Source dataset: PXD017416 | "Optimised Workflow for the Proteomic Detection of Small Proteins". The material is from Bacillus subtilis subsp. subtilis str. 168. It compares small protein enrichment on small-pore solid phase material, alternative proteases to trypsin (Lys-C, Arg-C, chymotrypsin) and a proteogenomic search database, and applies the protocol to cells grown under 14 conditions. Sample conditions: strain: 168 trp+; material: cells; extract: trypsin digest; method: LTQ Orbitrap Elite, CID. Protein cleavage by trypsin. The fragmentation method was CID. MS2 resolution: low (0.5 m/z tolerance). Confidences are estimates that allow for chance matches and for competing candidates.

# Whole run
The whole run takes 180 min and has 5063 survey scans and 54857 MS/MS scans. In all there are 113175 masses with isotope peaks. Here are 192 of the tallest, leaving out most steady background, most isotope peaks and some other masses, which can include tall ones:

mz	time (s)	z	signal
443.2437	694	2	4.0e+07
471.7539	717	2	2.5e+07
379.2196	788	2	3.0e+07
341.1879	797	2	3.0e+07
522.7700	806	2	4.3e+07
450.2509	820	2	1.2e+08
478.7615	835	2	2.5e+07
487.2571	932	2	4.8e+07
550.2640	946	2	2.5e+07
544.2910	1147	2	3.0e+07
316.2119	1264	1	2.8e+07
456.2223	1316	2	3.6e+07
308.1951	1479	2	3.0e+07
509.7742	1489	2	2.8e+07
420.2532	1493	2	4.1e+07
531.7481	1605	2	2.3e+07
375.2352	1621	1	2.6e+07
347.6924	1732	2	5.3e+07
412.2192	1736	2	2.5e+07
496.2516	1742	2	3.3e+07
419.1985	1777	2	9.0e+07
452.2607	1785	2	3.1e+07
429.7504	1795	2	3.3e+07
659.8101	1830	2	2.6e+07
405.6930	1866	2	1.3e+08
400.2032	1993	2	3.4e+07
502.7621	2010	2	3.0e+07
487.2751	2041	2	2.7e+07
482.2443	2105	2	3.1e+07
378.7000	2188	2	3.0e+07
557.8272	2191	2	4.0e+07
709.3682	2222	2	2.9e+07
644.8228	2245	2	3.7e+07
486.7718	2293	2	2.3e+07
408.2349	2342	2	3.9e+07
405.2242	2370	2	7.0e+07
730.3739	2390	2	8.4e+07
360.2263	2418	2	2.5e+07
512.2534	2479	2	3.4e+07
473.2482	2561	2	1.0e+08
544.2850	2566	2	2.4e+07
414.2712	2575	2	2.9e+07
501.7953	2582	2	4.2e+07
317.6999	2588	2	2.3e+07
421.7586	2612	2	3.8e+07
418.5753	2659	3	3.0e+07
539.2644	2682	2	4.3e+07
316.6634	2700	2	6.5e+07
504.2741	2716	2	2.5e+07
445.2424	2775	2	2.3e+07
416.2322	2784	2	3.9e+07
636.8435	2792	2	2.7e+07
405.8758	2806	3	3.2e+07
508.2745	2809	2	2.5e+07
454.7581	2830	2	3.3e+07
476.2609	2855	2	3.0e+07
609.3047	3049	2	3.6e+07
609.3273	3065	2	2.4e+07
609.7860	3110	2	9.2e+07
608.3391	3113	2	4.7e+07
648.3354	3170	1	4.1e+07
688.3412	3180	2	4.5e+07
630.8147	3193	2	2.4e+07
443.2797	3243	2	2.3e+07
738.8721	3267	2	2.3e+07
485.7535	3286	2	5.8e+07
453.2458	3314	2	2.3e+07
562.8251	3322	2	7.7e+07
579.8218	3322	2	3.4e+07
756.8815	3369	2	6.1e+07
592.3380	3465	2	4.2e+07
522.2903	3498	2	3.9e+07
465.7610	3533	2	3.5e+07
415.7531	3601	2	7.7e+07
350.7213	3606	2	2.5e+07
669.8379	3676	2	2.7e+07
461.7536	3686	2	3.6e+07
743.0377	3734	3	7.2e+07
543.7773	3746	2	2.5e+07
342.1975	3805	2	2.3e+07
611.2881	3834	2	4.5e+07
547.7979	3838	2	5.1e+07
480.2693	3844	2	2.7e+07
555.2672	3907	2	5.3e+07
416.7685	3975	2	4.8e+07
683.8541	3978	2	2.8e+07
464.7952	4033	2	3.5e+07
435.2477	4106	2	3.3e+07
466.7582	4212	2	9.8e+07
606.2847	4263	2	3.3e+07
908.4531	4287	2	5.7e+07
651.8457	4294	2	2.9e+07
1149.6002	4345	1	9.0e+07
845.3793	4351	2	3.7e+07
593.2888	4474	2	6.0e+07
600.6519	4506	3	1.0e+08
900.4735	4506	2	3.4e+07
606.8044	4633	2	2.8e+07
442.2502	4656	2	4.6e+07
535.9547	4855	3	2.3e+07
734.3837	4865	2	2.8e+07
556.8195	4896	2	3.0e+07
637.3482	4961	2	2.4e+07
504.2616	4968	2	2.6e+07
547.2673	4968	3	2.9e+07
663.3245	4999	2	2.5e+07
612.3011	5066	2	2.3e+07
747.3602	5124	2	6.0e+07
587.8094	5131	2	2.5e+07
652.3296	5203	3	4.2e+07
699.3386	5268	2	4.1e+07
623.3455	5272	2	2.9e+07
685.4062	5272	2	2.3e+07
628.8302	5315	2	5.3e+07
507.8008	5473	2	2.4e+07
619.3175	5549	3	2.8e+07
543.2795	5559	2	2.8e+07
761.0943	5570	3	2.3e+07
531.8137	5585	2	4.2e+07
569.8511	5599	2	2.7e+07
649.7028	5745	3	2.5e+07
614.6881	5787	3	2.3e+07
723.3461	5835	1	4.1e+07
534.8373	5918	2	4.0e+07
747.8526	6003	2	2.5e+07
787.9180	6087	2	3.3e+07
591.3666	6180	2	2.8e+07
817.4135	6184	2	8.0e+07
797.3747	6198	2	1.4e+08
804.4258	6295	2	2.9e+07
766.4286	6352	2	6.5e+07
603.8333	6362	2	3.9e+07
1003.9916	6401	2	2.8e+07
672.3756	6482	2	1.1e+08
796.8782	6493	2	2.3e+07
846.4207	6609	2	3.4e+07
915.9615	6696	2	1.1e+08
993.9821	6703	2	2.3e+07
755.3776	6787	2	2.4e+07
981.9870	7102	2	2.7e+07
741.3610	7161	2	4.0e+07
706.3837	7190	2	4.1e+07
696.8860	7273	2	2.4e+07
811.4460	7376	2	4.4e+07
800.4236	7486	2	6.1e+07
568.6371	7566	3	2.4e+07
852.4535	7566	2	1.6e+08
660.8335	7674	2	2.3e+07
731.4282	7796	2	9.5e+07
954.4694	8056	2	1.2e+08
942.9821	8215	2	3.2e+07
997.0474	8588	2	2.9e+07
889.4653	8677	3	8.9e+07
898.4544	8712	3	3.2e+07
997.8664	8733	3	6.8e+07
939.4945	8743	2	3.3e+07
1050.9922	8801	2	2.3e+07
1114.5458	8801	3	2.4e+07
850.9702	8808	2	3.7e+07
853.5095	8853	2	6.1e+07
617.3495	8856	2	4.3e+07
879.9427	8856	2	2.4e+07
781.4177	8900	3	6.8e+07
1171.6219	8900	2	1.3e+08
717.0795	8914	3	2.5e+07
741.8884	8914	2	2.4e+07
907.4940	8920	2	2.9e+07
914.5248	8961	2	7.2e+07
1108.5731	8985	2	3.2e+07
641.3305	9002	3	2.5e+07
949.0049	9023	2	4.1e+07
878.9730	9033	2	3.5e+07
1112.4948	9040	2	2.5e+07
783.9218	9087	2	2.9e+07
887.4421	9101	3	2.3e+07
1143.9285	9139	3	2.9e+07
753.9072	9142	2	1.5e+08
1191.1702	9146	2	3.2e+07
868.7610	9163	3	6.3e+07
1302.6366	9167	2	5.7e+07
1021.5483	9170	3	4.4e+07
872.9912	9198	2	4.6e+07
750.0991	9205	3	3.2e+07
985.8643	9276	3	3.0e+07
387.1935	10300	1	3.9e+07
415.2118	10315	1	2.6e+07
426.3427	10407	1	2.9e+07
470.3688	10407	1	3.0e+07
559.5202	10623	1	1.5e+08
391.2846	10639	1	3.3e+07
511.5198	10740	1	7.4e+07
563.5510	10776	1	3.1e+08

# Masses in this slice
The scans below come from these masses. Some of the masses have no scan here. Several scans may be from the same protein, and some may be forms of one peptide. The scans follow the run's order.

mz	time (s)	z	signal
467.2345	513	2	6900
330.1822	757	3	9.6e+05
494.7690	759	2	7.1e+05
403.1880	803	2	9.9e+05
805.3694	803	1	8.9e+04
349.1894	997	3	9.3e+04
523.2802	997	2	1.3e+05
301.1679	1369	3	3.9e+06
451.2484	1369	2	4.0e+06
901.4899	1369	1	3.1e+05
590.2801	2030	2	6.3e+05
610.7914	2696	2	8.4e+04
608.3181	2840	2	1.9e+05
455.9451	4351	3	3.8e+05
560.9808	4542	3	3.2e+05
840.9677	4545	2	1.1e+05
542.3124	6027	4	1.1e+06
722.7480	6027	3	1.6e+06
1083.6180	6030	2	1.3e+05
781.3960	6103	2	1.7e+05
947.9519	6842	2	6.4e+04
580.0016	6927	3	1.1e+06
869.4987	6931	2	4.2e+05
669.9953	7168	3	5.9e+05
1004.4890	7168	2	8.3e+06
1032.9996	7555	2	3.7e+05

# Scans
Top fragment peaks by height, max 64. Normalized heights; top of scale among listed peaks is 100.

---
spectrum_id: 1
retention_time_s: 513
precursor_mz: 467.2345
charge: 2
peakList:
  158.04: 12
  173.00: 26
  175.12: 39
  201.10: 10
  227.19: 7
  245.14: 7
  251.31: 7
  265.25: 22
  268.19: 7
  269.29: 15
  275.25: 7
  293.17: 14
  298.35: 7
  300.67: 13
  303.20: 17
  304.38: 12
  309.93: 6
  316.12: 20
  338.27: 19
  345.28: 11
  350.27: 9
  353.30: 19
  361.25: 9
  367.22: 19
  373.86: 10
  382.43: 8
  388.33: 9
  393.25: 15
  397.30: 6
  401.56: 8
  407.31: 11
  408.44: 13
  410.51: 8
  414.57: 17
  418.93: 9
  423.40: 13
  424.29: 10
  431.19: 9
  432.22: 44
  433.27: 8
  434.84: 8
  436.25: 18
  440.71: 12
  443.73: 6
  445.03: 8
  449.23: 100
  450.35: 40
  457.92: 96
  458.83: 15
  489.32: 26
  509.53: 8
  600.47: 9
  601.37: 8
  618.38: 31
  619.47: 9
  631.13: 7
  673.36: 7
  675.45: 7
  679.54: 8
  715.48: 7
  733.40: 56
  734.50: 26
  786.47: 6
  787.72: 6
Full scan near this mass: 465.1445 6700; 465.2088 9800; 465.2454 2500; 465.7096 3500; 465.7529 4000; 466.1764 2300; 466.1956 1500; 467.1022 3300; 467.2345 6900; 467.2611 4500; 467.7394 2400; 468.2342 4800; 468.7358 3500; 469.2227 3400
Annotated peaks:
y2 +RK: 303.20
y3 +E: 432.22
y4 +G: 489.32
y4++: 245.14
y5 +E: 618.38
y6 +D: 733.40
y6++: 367.22
b2 +SL: 201.10
b3 +D: 316.12
b6 +EGE: 631.13
y6-H2O: 715.48
precursor-H2O++: 457.92
y3 isotope: 433.27
y5 isotope: 619.47
y6 isotope: 734.50
Best match: SLDEGERK, firm

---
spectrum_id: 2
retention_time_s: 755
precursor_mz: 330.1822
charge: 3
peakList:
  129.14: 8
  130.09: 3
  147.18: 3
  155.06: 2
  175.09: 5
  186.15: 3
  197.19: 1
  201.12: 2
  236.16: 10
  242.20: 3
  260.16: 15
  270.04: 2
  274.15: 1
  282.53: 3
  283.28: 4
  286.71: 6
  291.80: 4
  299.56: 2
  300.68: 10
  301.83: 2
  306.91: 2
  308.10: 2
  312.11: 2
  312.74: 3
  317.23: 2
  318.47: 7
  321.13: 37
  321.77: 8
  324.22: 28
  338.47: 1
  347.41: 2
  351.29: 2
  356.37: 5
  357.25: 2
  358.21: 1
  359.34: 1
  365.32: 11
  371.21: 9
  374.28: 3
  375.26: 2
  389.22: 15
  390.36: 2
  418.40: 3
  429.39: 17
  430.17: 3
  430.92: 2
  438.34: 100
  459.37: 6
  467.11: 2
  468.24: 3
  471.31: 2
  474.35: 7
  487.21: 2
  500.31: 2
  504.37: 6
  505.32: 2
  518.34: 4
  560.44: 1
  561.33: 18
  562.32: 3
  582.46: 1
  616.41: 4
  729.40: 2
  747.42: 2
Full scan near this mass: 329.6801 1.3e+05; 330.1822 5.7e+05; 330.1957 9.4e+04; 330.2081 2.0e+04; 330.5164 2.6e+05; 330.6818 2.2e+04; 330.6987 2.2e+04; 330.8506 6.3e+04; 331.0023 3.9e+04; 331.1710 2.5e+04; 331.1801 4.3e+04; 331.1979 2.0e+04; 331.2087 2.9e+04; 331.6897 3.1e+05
Annotated peaks:
y1 +K: 147.18
y2 +L: 260.16
y3 +E: 389.22
y4 +E: 518.34
y6++ +ND: 374.28
y7++ +K: 438.34
b4++: 236.16
b5++ +E: 300.68
b6 +E: 729.40
y1-H2O: 129.14
y3-H2O: 371.21
y7-H2O++: 429.39
b6++ or y6-H2O++: 365.32
precursor-H2O+++: 324.22
y3 isotope: 390.36
Best match: IKNDEELK, firm

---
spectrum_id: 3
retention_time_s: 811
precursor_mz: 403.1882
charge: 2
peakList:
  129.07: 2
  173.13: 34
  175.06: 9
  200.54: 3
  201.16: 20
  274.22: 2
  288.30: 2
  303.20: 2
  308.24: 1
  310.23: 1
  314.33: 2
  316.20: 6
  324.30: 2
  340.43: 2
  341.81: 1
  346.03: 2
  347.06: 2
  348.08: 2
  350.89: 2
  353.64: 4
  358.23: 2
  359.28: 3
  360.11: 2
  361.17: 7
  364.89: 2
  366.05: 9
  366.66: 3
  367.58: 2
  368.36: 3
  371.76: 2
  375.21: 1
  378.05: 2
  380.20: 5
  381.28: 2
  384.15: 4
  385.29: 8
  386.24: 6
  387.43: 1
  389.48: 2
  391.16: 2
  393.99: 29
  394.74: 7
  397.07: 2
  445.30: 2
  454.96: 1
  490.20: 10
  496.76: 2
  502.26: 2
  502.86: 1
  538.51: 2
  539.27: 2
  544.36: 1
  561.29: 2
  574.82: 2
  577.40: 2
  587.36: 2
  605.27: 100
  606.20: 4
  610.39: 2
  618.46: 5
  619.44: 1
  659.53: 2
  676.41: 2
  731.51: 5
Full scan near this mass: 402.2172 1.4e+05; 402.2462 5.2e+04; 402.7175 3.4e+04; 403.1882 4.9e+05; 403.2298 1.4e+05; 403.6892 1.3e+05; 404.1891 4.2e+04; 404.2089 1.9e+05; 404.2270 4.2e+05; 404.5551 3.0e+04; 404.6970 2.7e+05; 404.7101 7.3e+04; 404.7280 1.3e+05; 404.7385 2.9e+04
Relative to scan 1, this peptide measures about 128.09 Da lighter. The peaks in common include that scan's b2 and b3. Moved by the same mass: scan 1's y2 to 175.06 (y1 here), y4 to 361.17 (y3 here), y5 to 490.20 (y4 here), y6 to 605.27 (y5 here).
Annotated peaks:
y1 +R: 175.06
y3 +GE: 361.17
y4 +E: 490.20
y5 +D: 605.27
b2 +SL: 201.16
b3 +D: 316.20
b4 +E: 445.30
b5 +G: 502.26
y5-H2O: 587.36
a2: 173.13
a3: 288.30
precursor-H2O++: 393.99
y5 isotope: 606.20
Best match: SLDEGER, firm

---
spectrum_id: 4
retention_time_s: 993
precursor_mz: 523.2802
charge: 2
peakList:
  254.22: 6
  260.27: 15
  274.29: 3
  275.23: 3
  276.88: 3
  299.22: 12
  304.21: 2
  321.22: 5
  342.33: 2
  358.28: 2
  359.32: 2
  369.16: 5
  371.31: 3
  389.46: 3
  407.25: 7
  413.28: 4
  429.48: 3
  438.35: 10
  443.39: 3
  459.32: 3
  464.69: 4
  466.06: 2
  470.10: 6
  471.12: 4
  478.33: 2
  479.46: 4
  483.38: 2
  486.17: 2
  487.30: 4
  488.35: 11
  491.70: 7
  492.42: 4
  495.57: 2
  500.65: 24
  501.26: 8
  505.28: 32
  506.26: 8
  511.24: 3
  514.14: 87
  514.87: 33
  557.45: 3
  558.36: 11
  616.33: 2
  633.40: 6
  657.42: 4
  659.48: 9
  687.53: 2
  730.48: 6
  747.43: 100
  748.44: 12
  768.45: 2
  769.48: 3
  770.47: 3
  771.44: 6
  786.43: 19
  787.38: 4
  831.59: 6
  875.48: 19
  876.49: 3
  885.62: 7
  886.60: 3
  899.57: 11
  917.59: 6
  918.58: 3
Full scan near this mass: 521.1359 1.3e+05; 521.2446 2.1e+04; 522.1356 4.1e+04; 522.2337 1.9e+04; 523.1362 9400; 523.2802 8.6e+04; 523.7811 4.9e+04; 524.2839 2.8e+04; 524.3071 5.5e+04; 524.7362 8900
Compared with scan 2, this peptide measures about 57.02 Da heavier. The peaks in common include that scan's y2 and y7++. Shifted by that mass: that scan's b6 to 786.43.
Annotated peaks:
y2 +LK: 260.27
y5 +DEE: 633.40
y6 +N: 747.43
y7 +K: 875.48
y7++: 438.35
b2 +(cam)-IK: 299.22
b3 +N: 413.28
b5 +DE: 657.42
b6 +E: 786.43
b7 +L: 899.57
y3-H2O: 371.31
y5-NH3: 616.33
b4-NH3: 511.24
b6-H2O: 768.45
b6-NH3: 769.48
precursor-H2O++: 514.14
y6 isotope: 748.44
b6 isotope: 787.38
y7 isotope: 876.49
Best match: (cam)-IKNDEELK, good

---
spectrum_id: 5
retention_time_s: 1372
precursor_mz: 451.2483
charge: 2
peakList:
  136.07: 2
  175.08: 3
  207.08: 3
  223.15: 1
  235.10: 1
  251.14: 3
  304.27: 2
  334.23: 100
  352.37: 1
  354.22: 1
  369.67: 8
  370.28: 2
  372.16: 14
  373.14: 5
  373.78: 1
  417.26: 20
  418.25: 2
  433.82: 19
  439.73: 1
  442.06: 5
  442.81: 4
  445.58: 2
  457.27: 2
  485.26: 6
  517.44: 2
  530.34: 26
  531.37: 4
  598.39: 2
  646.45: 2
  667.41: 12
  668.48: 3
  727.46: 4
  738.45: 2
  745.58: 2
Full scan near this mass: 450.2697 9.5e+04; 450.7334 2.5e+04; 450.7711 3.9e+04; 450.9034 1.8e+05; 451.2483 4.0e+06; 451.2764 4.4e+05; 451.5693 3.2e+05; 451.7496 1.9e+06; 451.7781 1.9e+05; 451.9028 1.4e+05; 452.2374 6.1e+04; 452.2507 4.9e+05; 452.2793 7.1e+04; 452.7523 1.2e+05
Annotated peaks:
y1 +R: 175.08
y2 +E: 304.27
y3 +I: 417.26
y4 +L: 530.34
y5 +H: 667.41
y5++: 334.23
y6 +A: 738.45
y6++: 369.67
b2 +YA: 235.10
b3 +H: 372.16
b4 +L: 485.26
b5 +I: 598.39
b6 +E: 727.46
b3-H2O: 354.22
a2: 207.08
b3 isotope: 373.14
y3 isotope: 418.25
y4 isotope: 531.37
y5 isotope: 668.48
Best match: YAHLIER, firm

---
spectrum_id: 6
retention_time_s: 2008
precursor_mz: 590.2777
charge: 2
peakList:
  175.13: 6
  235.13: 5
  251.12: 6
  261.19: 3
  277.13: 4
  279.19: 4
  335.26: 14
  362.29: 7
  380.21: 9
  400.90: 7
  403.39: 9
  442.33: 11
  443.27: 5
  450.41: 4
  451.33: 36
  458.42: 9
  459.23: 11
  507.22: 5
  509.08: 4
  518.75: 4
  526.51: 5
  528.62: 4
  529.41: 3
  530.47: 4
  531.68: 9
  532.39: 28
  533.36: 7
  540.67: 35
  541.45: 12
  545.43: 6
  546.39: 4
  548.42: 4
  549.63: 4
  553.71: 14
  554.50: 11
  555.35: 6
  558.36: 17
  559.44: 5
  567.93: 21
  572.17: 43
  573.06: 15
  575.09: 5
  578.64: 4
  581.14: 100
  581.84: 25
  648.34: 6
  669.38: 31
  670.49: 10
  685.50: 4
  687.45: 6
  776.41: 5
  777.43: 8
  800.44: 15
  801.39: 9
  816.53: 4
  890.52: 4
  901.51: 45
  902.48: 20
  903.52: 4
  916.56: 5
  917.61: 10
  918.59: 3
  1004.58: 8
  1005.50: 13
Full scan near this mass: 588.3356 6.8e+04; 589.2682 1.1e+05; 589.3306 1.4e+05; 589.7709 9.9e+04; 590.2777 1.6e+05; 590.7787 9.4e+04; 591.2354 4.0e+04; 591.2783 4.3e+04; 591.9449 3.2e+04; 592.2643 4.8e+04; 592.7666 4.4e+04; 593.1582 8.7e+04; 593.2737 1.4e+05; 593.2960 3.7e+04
Annotated peaks:
y1 +R: 175.13
y3 +ID: 403.39
y4 +E: 532.39
y5 +H: 669.38
y5++: 335.26
y6 +M(ox): 816.53
y7 +T: 917.61
y7++: 459.23
y8++ +Y: 540.67
b5: 648.34
b6 +E: 777.43
b7 +I: 890.52
b8 +D: 1005.50
precursor-H2O++: 581.14
y4 isotope: 533.36
y5 isotope: 670.49
y7 isotope: 918.59
Best match: VYTM(ox)HEIDR, firm

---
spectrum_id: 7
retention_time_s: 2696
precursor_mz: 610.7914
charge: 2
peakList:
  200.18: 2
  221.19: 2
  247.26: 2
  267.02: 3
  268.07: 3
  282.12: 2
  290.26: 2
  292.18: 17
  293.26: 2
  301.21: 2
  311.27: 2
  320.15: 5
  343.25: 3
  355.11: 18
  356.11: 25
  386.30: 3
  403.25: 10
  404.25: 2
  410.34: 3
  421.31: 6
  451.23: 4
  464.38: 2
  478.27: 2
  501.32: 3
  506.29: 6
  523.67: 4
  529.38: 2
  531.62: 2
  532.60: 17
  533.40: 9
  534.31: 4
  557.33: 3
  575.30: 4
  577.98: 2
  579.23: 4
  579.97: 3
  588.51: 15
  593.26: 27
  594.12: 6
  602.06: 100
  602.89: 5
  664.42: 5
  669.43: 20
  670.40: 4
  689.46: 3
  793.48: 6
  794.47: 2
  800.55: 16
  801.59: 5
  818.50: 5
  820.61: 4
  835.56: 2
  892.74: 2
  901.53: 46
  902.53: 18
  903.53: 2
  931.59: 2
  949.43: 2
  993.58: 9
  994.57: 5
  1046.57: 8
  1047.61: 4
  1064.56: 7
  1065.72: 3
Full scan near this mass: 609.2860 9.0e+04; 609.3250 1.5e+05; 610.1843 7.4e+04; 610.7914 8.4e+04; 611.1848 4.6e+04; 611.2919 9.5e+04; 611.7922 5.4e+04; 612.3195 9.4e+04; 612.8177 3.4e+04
Against scan 6, this peptide measures about 41.03 Da heavier. Shared peaks include scan 6's y5. Moved by the same mass: scan 6's b5 to 689.46, b6 to 818.50.
Annotated peaks:
y2 +DR: 290.26
y5 +HEI: 669.43
y6 +M: 800.55
y7 +T: 901.53
y8 +Y: 1064.56
b2 +(cam)-VY: 320.15
b3 +T: 421.31
b5 +MH: 689.46
b6 +E: 818.50
y3-NH3: 386.30
a2: 292.18
b3-H2O or y3: 403.25
precursor-H2O++: 602.06
y5 isotope: 670.40
y6 isotope: 801.59
y7 isotope: 902.53
y8 isotope: 1065.72
Best match: (cam)-VYTMHEIDR, fair

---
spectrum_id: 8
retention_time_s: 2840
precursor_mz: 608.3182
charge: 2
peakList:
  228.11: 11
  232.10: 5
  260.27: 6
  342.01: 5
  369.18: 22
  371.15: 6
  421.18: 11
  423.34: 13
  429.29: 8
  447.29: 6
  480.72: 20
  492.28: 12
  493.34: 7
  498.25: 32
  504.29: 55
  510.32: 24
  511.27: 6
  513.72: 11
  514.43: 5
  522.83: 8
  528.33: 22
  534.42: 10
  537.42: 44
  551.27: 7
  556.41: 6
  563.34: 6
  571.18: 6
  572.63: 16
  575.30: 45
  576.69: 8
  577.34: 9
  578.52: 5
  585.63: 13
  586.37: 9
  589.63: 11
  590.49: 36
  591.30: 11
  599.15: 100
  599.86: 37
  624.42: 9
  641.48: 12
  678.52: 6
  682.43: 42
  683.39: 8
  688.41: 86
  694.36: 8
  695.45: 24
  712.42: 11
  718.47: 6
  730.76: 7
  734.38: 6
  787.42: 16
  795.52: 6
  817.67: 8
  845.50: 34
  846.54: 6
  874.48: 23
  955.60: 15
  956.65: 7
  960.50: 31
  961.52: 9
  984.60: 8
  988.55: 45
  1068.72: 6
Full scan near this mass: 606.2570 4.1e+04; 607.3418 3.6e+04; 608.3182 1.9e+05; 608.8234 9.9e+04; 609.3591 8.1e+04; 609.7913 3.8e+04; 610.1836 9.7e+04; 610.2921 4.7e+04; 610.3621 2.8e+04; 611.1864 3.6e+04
Annotated peaks:
y3 +NE(cam)K: 447.29
y4 +G: 504.29
y5 +A: 575.30
y6 +L: 688.41
y7 +V: 787.42
y8 +S: 874.48
y9 +N: 988.55
y10++ +L: 551.27
b2 +NL: 228.11
b4 +NS: 429.29
b5 +V: 528.33
b6 +L: 641.48
b7 +A: 712.42
b5-H2O: 510.32
b6-NH3: 624.42
b7-H2O: 694.36
b7-NH3: 695.45
precursor-H2O++: 599.15
Best match: NLNSVLAGNE(cam)K, fair; else NLNSVLAGNEK(cam), speculative

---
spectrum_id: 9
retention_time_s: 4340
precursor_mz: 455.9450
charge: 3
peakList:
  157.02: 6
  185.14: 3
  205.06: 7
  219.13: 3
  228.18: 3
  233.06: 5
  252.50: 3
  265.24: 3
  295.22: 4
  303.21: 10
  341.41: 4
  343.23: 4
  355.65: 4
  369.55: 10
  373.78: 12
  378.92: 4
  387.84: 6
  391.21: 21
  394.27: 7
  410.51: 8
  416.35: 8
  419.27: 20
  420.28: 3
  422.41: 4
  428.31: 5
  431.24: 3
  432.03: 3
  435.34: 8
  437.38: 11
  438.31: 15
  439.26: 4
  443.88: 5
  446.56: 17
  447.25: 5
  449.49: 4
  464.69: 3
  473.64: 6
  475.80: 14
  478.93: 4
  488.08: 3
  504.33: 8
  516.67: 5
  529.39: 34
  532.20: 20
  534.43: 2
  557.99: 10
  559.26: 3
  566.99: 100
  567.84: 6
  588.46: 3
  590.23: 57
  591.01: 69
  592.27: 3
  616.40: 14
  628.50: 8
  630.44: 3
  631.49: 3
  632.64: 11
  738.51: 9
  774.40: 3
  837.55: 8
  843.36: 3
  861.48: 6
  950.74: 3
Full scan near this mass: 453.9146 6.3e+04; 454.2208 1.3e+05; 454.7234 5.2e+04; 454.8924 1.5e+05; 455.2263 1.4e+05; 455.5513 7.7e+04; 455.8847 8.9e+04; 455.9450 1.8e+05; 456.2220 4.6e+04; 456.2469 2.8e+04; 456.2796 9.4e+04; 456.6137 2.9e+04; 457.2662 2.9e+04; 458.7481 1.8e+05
Annotated peaks:
y3 +GAR: 303.21
y4 +I: 416.35
y5 +I: 529.39
y5++: 265.24
y6 +V: 628.50
y10++: 534.43
b6: 738.51
b6++: 369.55
b7 +V: 837.55
b7++: 419.27
b8 +I: 950.74
b8++: 475.80
b9++ +I: 532.20
y2-H2O: 228.18
Best match: (cam)-IKPENVVIIGAR, speculative

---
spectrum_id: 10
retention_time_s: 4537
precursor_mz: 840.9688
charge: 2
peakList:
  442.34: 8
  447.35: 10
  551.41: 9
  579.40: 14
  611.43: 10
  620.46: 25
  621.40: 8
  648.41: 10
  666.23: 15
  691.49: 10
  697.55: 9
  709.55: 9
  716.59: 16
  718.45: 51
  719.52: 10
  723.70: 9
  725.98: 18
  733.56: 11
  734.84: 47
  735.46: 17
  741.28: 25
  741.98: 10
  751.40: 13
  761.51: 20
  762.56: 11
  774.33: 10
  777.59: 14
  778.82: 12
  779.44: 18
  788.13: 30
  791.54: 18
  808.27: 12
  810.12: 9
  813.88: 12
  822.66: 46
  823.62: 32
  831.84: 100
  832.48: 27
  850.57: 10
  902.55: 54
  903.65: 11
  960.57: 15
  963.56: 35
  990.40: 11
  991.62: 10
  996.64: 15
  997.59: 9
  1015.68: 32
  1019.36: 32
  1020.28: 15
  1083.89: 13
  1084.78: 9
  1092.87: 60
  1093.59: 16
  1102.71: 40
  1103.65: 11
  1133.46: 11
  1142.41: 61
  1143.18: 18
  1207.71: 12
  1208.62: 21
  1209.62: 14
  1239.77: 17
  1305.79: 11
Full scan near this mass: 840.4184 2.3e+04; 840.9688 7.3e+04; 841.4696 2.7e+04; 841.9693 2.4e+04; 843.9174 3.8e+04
Annotated peaks:
y5: 447.35
y8 +GTL: 718.45
y10 +AI: 902.55
y11 +I: 1015.68
y12 +S: 1102.71
y13 +H: 1239.77
y13++: 620.46
y16++ +GGD: 734.84
y17++ +L: 791.54
b5: 442.34
b6 +H: 579.40
b7 +S: 666.23
b8 +I: 779.44
b9 +A: 850.57
b10 +I: 963.56
b14: 1305.79
b7-H2O: 648.41
b8-H2O: 761.51
a6: 551.41
a8: 751.40
precursor-H2O++: 831.84
y8 isotope: 719.52
b8-H2O isotope: 762.56
y10 isotope: 903.65
Best match: VLGGDHSIAIGTLAGTAK, firm

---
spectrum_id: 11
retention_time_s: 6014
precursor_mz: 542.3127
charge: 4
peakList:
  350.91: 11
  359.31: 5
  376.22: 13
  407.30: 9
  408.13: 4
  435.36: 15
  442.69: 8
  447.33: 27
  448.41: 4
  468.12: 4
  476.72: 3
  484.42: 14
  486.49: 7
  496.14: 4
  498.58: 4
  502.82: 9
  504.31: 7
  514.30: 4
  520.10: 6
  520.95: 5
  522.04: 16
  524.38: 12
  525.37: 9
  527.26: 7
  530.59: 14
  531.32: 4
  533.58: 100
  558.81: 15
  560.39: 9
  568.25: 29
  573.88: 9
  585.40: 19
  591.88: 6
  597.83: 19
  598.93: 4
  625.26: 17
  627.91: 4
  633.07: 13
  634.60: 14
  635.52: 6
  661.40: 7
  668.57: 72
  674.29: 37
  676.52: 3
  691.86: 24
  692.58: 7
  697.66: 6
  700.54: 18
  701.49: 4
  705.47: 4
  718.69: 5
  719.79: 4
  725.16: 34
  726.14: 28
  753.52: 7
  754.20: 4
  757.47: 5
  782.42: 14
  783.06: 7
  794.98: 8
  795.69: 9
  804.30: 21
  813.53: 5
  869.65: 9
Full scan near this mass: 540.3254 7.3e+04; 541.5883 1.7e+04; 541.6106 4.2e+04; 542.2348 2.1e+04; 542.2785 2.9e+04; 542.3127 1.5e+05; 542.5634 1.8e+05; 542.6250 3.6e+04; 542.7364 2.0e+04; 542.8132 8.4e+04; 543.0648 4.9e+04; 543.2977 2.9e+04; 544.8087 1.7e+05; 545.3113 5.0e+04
Annotated peaks:
y4: 376.22
y5 +A: 447.33
y6 +L: 560.39
y7 +T: 661.40
b5: 585.40
b12++: 633.07
b13++ +A: 668.57
b14++ +I: 725.16
b15++ +G: 753.52
b15+++: 502.82
b16++ +T: 804.30
b21+++: 674.29
y9-H2O: 813.53
y5 isotope: 448.41
Best match: KFPLVLGGDHSIAIGTLAGTAK, firm

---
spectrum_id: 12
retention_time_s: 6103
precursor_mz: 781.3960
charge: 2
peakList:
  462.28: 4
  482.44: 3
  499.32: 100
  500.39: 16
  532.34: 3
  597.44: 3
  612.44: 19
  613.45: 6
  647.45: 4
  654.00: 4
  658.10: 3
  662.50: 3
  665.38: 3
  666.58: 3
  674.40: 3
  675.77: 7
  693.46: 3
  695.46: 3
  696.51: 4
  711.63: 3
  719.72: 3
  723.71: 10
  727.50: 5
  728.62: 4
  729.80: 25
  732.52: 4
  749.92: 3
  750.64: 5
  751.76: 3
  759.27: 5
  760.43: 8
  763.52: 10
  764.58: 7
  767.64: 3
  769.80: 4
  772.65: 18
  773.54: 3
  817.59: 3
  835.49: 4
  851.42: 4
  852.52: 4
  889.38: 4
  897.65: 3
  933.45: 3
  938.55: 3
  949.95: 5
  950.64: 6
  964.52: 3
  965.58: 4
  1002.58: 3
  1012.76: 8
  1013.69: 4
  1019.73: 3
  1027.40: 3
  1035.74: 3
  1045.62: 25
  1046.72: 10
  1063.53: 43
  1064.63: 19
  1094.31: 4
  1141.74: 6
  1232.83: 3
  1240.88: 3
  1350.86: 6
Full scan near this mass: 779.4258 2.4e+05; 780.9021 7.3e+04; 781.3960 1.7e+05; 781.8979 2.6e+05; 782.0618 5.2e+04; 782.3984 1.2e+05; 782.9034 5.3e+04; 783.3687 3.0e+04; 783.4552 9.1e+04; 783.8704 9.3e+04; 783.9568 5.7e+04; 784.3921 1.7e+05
Annotated peaks:
y4: 499.32
y5 +I: 612.44
y6 +D: 727.50
y8 +LG: 897.65
y9 +D: 1012.76
y10 +E: 1141.74
b6: 665.38
b8 +LG: 835.49
b9 +D: 950.64
b10 +I: 1063.53
b5-H2O: 532.34
b6-H2O: 647.45
b7-H2O: 760.43
b10-H2O: 1045.62
precursor-H2O++: 772.65
y4 isotope: 500.39
y5 isotope: 613.45
y9 isotope: 1013.69
b10-H2O isotope: 1046.72
b10 isotope: 1064.63
Best match: GYTVEDLGDIPINR, firm

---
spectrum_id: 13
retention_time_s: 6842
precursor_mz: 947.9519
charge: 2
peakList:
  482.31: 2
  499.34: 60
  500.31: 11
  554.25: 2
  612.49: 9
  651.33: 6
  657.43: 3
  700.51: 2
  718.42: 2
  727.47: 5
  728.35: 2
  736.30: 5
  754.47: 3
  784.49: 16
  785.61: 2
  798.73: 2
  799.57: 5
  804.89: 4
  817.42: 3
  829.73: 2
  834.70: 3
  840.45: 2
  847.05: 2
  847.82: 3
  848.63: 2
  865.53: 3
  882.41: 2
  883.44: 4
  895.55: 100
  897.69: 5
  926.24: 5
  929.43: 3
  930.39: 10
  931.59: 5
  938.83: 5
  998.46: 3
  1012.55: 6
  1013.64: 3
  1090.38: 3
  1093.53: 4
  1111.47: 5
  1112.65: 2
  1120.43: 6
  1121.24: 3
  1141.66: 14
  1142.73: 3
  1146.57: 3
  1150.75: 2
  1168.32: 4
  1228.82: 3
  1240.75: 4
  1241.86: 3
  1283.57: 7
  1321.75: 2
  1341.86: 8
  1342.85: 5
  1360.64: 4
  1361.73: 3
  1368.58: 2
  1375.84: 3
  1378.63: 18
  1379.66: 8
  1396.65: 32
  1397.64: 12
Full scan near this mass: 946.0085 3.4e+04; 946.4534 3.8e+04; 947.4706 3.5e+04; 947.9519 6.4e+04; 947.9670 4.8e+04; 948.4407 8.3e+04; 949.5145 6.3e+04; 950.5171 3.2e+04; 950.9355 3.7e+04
Compared with scan 12, this peptide measures about 333.11 Da heavier. Recurring here: that scan's y4, y5, y6, y9 and y10. Moved by the same mass: scan 12's b6 to 998.46 (b9 here), b9 to 1283.57 (b12 here), b10 to 1396.65 (b13 here).
Annotated peaks:
y4: 499.34
y5 +I: 612.49
y6 +D: 727.47
y7 +G: 784.49
y9 +DL: 1012.55
y10 +E: 1141.66
y11 +V: 1240.75
b5: 554.25
b7 +TV: 754.47
b8 +E: 883.44
b9 +D: 998.46
b10 +L: 1111.47
b12 +GD: 1283.57
b13 +I: 1396.65
y4-NH3: 482.31
y16-H2O++: 895.55
b7-H2O: 736.30
b10-H2O: 1093.53
b13-H2O: 1378.63
y4 isotope: 500.31
y6 isotope: 728.35
y7 isotope: 785.61
y9 isotope: 1013.64
b10 isotope: 1112.65
y10 isotope: 1142.73
y11 isotope: 1241.86
b13-H2O isotope: 1379.66
b13 isotope: 1397.64
Best match: SDMGYTVEDLGDIPINR, good

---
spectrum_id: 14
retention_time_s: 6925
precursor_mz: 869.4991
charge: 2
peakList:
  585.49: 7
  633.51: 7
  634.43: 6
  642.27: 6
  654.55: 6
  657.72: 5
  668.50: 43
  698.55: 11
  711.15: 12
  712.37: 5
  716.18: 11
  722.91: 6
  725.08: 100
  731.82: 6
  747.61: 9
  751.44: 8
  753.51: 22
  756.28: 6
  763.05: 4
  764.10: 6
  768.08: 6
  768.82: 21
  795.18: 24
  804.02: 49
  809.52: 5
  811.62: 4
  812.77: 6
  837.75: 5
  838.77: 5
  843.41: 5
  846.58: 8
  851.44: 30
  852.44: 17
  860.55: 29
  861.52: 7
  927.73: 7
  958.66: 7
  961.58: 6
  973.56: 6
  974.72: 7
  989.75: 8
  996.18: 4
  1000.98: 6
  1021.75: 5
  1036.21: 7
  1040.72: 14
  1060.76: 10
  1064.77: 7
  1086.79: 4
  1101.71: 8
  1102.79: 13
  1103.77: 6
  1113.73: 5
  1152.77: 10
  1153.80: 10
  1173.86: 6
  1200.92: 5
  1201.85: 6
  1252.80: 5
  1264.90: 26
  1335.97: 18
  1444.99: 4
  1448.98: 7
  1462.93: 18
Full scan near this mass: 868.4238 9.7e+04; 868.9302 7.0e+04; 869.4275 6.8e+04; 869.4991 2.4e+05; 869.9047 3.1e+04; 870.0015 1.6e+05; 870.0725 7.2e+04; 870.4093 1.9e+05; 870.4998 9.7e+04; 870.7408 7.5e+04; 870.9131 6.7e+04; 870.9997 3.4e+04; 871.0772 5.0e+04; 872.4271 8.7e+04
Compared with scan 11, the neutral mass is about 428.24 Da lighter. Shared peaks include scan 11's b5, b13++, b14++, b15++ and b16++.
Annotated peaks:
y8: 811.62
y11 +GGD: 1040.72
y12 +L: 1153.80
y13 +V: 1252.80
y15 +PL: 1462.93
b5: 585.49
b6 +L: 698.55
b8 +GG: 812.77
b9 +D: 927.73
b10 +H: 1064.77
b12 +SI: 1264.90
b13 +A: 1335.97
b13++: 668.50
b14 +I: 1448.98
b14++: 725.08
b15++ +G: 753.51
b16++ +T: 804.02
y15-H2O: 1444.99
precursor-H2O++: 860.55
Best match: KFPLVLGGDHSIAIGTL, firm

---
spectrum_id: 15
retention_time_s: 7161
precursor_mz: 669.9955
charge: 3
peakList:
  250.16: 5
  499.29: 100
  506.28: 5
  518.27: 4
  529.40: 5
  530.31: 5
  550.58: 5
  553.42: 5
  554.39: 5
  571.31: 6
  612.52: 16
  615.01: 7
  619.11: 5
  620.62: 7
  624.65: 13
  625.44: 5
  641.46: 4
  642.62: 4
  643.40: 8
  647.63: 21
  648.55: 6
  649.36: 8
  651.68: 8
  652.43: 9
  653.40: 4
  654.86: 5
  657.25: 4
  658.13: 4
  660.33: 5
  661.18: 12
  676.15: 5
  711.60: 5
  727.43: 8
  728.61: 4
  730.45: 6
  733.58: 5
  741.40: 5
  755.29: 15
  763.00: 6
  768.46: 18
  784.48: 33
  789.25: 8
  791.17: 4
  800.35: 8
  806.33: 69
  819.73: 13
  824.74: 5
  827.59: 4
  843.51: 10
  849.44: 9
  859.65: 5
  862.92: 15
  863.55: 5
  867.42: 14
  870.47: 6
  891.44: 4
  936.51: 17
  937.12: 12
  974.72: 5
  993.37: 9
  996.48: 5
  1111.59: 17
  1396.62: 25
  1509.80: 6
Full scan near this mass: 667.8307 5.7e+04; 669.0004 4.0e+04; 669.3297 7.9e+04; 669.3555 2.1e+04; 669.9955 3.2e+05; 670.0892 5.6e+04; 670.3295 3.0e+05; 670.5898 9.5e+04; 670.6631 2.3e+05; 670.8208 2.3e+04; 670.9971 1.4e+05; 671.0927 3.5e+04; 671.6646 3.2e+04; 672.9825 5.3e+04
Relative to scan 13, the neutral mass is about 113.08 Da heavier. Recurring here: that scan's y4, y6 and y7. Shifted by that mass: that scan's b7 to 867.42 (b8 here), b8 to 996.48 (b9 here), b9 to 1111.59 (b10 here), b12 to 1396.62 (b13 here), b13 to 1509.80 (b14 here).
Annotated peaks:
y4: 499.29
y4++: 250.16
y6 +DI: 727.43
y7 +G: 784.48
y10++ +EDL: 571.31
b7: 768.46
b8 +V: 867.42
b9 +E: 996.48
b10 +D: 1111.59
b12++ +LG: 641.46
b13 +D: 1396.62
b14 +I: 1509.80
b14++: 755.29
b6-H2O: 649.36
b8-H2O: 849.44
y6 isotope: 728.61
Best match: LSDMGYTVEDLGDIPINR, good

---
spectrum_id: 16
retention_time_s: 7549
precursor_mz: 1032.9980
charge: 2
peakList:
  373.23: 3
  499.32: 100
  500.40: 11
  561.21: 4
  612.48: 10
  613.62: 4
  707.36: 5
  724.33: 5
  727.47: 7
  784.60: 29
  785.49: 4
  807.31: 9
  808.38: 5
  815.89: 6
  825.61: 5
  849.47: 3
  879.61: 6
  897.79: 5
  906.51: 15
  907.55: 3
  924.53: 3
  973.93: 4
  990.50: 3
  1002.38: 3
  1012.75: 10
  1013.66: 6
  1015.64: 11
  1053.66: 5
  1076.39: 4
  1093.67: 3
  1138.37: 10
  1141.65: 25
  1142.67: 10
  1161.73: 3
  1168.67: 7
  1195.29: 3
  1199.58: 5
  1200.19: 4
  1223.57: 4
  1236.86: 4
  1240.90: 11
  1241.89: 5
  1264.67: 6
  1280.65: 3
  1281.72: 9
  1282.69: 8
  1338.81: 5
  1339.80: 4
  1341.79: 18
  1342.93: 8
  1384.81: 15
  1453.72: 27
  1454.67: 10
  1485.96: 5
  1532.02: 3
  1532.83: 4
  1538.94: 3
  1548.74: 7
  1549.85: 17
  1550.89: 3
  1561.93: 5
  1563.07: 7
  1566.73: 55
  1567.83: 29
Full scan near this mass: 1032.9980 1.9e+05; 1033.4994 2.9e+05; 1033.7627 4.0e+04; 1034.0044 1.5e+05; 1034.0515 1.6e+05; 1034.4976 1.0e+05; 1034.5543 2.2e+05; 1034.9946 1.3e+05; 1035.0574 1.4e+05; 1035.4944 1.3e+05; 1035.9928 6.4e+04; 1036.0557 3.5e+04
Relative to scan 15, this peptide measures about 57.02 Da heavier. Recurring here: that scan's y4, y6 and y7. Moved by the same mass: scan 15's b7 to 825.61, b8 to 924.53, b9 to 1053.66, b10 to 1168.67, b13 to 1453.72.
Annotated peaks:
y4: 499.32
y5 +I: 612.48
y6 +D: 727.47
y7 +G: 784.60
y8 +L: 897.79
y9 +D: 1012.75
y10 +E: 1141.65
y11 +V: 1240.90
y12 +T: 1341.79
y14 +GY: 1561.93
b3 +(cam)-LSD: 373.23
b5 +MG: 561.21
b6 +Y: 724.33
b7 +T: 825.61
b8 +V: 924.53
b9 +E: 1053.66
b10 +D: 1168.67
b11 +L: 1281.72
b12 +G: 1338.81
b13 +D: 1453.72
b14 +I: 1566.73
y8-H2O: 879.61
b7-H2O: 807.31
b8-H2O: 906.51
b14-H2O: 1548.74
y4 isotope: 500.40
y5 isotope: 613.62
y7 isotope: 785.49
b7-H2O isotope: 808.38
b8-H2O isotope: 907.55
y9 isotope: 1013.66
y10 isotope: 1142.67
y11 isotope: 1241.89
b11 isotope: 1282.69
b12 isotope: 1339.80
y12 isotope: 1342.93
b13 isotope: 1454.67
b14 isotope: 1567.83
Best match: (cam)-LSDMGYTVEDLGDIPINR, fair

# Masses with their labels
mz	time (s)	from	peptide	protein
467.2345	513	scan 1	SLDEGERK	rocF
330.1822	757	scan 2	IKNDEELK	rocF
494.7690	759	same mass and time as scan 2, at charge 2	IKNDEELK	rocF
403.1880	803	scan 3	SLDEGER	rocF
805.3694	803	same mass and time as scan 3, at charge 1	SLDEGER	rocF
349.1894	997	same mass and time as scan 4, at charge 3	(cam)-IKNDEELK	rocF
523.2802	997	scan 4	(cam)-IKNDEELK	rocF
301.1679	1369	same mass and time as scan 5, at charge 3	YAHLIER	rocF
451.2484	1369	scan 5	YAHLIER	rocF
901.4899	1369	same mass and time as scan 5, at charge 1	YAHLIER	rocF
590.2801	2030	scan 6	VYTM(ox)HEIDR	rocF
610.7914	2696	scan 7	(cam)-VYTMHEIDR (uncertain)	rocF, if the peptide is right
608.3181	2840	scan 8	NLNSVLAGNE(cam)K (uncertain)	rocF, if the peptide is right
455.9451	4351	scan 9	(cam)-IKPENVVIIGAR (only a guess)	rocF, if the peptide is right
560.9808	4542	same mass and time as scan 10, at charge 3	VLGGDHSIAIGTLAGTAK	rocF
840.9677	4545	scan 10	VLGGDHSIAIGTLAGTAK	rocF
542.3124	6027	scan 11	KFPLVLGGDHSIAIGTLAGTAK	rocF
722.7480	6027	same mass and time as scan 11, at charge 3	KFPLVLGGDHSIAIGTLAGTAK	rocF
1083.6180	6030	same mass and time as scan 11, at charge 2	KFPLVLGGDHSIAIGTLAGTAK	rocF
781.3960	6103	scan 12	GYTVEDLGDIPINR	rocF
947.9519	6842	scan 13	SDMGYTVEDLGDIPINR	rocF
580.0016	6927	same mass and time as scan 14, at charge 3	KFPLVLGGDHSIAIGTL	rocF
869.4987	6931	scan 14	KFPLVLGGDHSIAIGTL	rocF
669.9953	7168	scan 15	LSDMGYTVEDLGDIPINR	rocF
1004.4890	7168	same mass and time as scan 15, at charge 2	LSDMGYTVEDLGDIPINR	rocF
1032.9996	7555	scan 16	(cam)-LSDMGYTVEDLGDIPINR (uncertain)	rocF, if the peptide is right

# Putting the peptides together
- Scans 1, 2, 3, 4, 5, 6, 10, 11, 12, 13, 14 and 15: 11 peptides of Arginase (rocF, P39138). These scans cover residues 30-54, 57-64, 88-109, 174-181 and 190-198 of its 296 residues. Scans 7, 8, 9 and 16 may belong here too.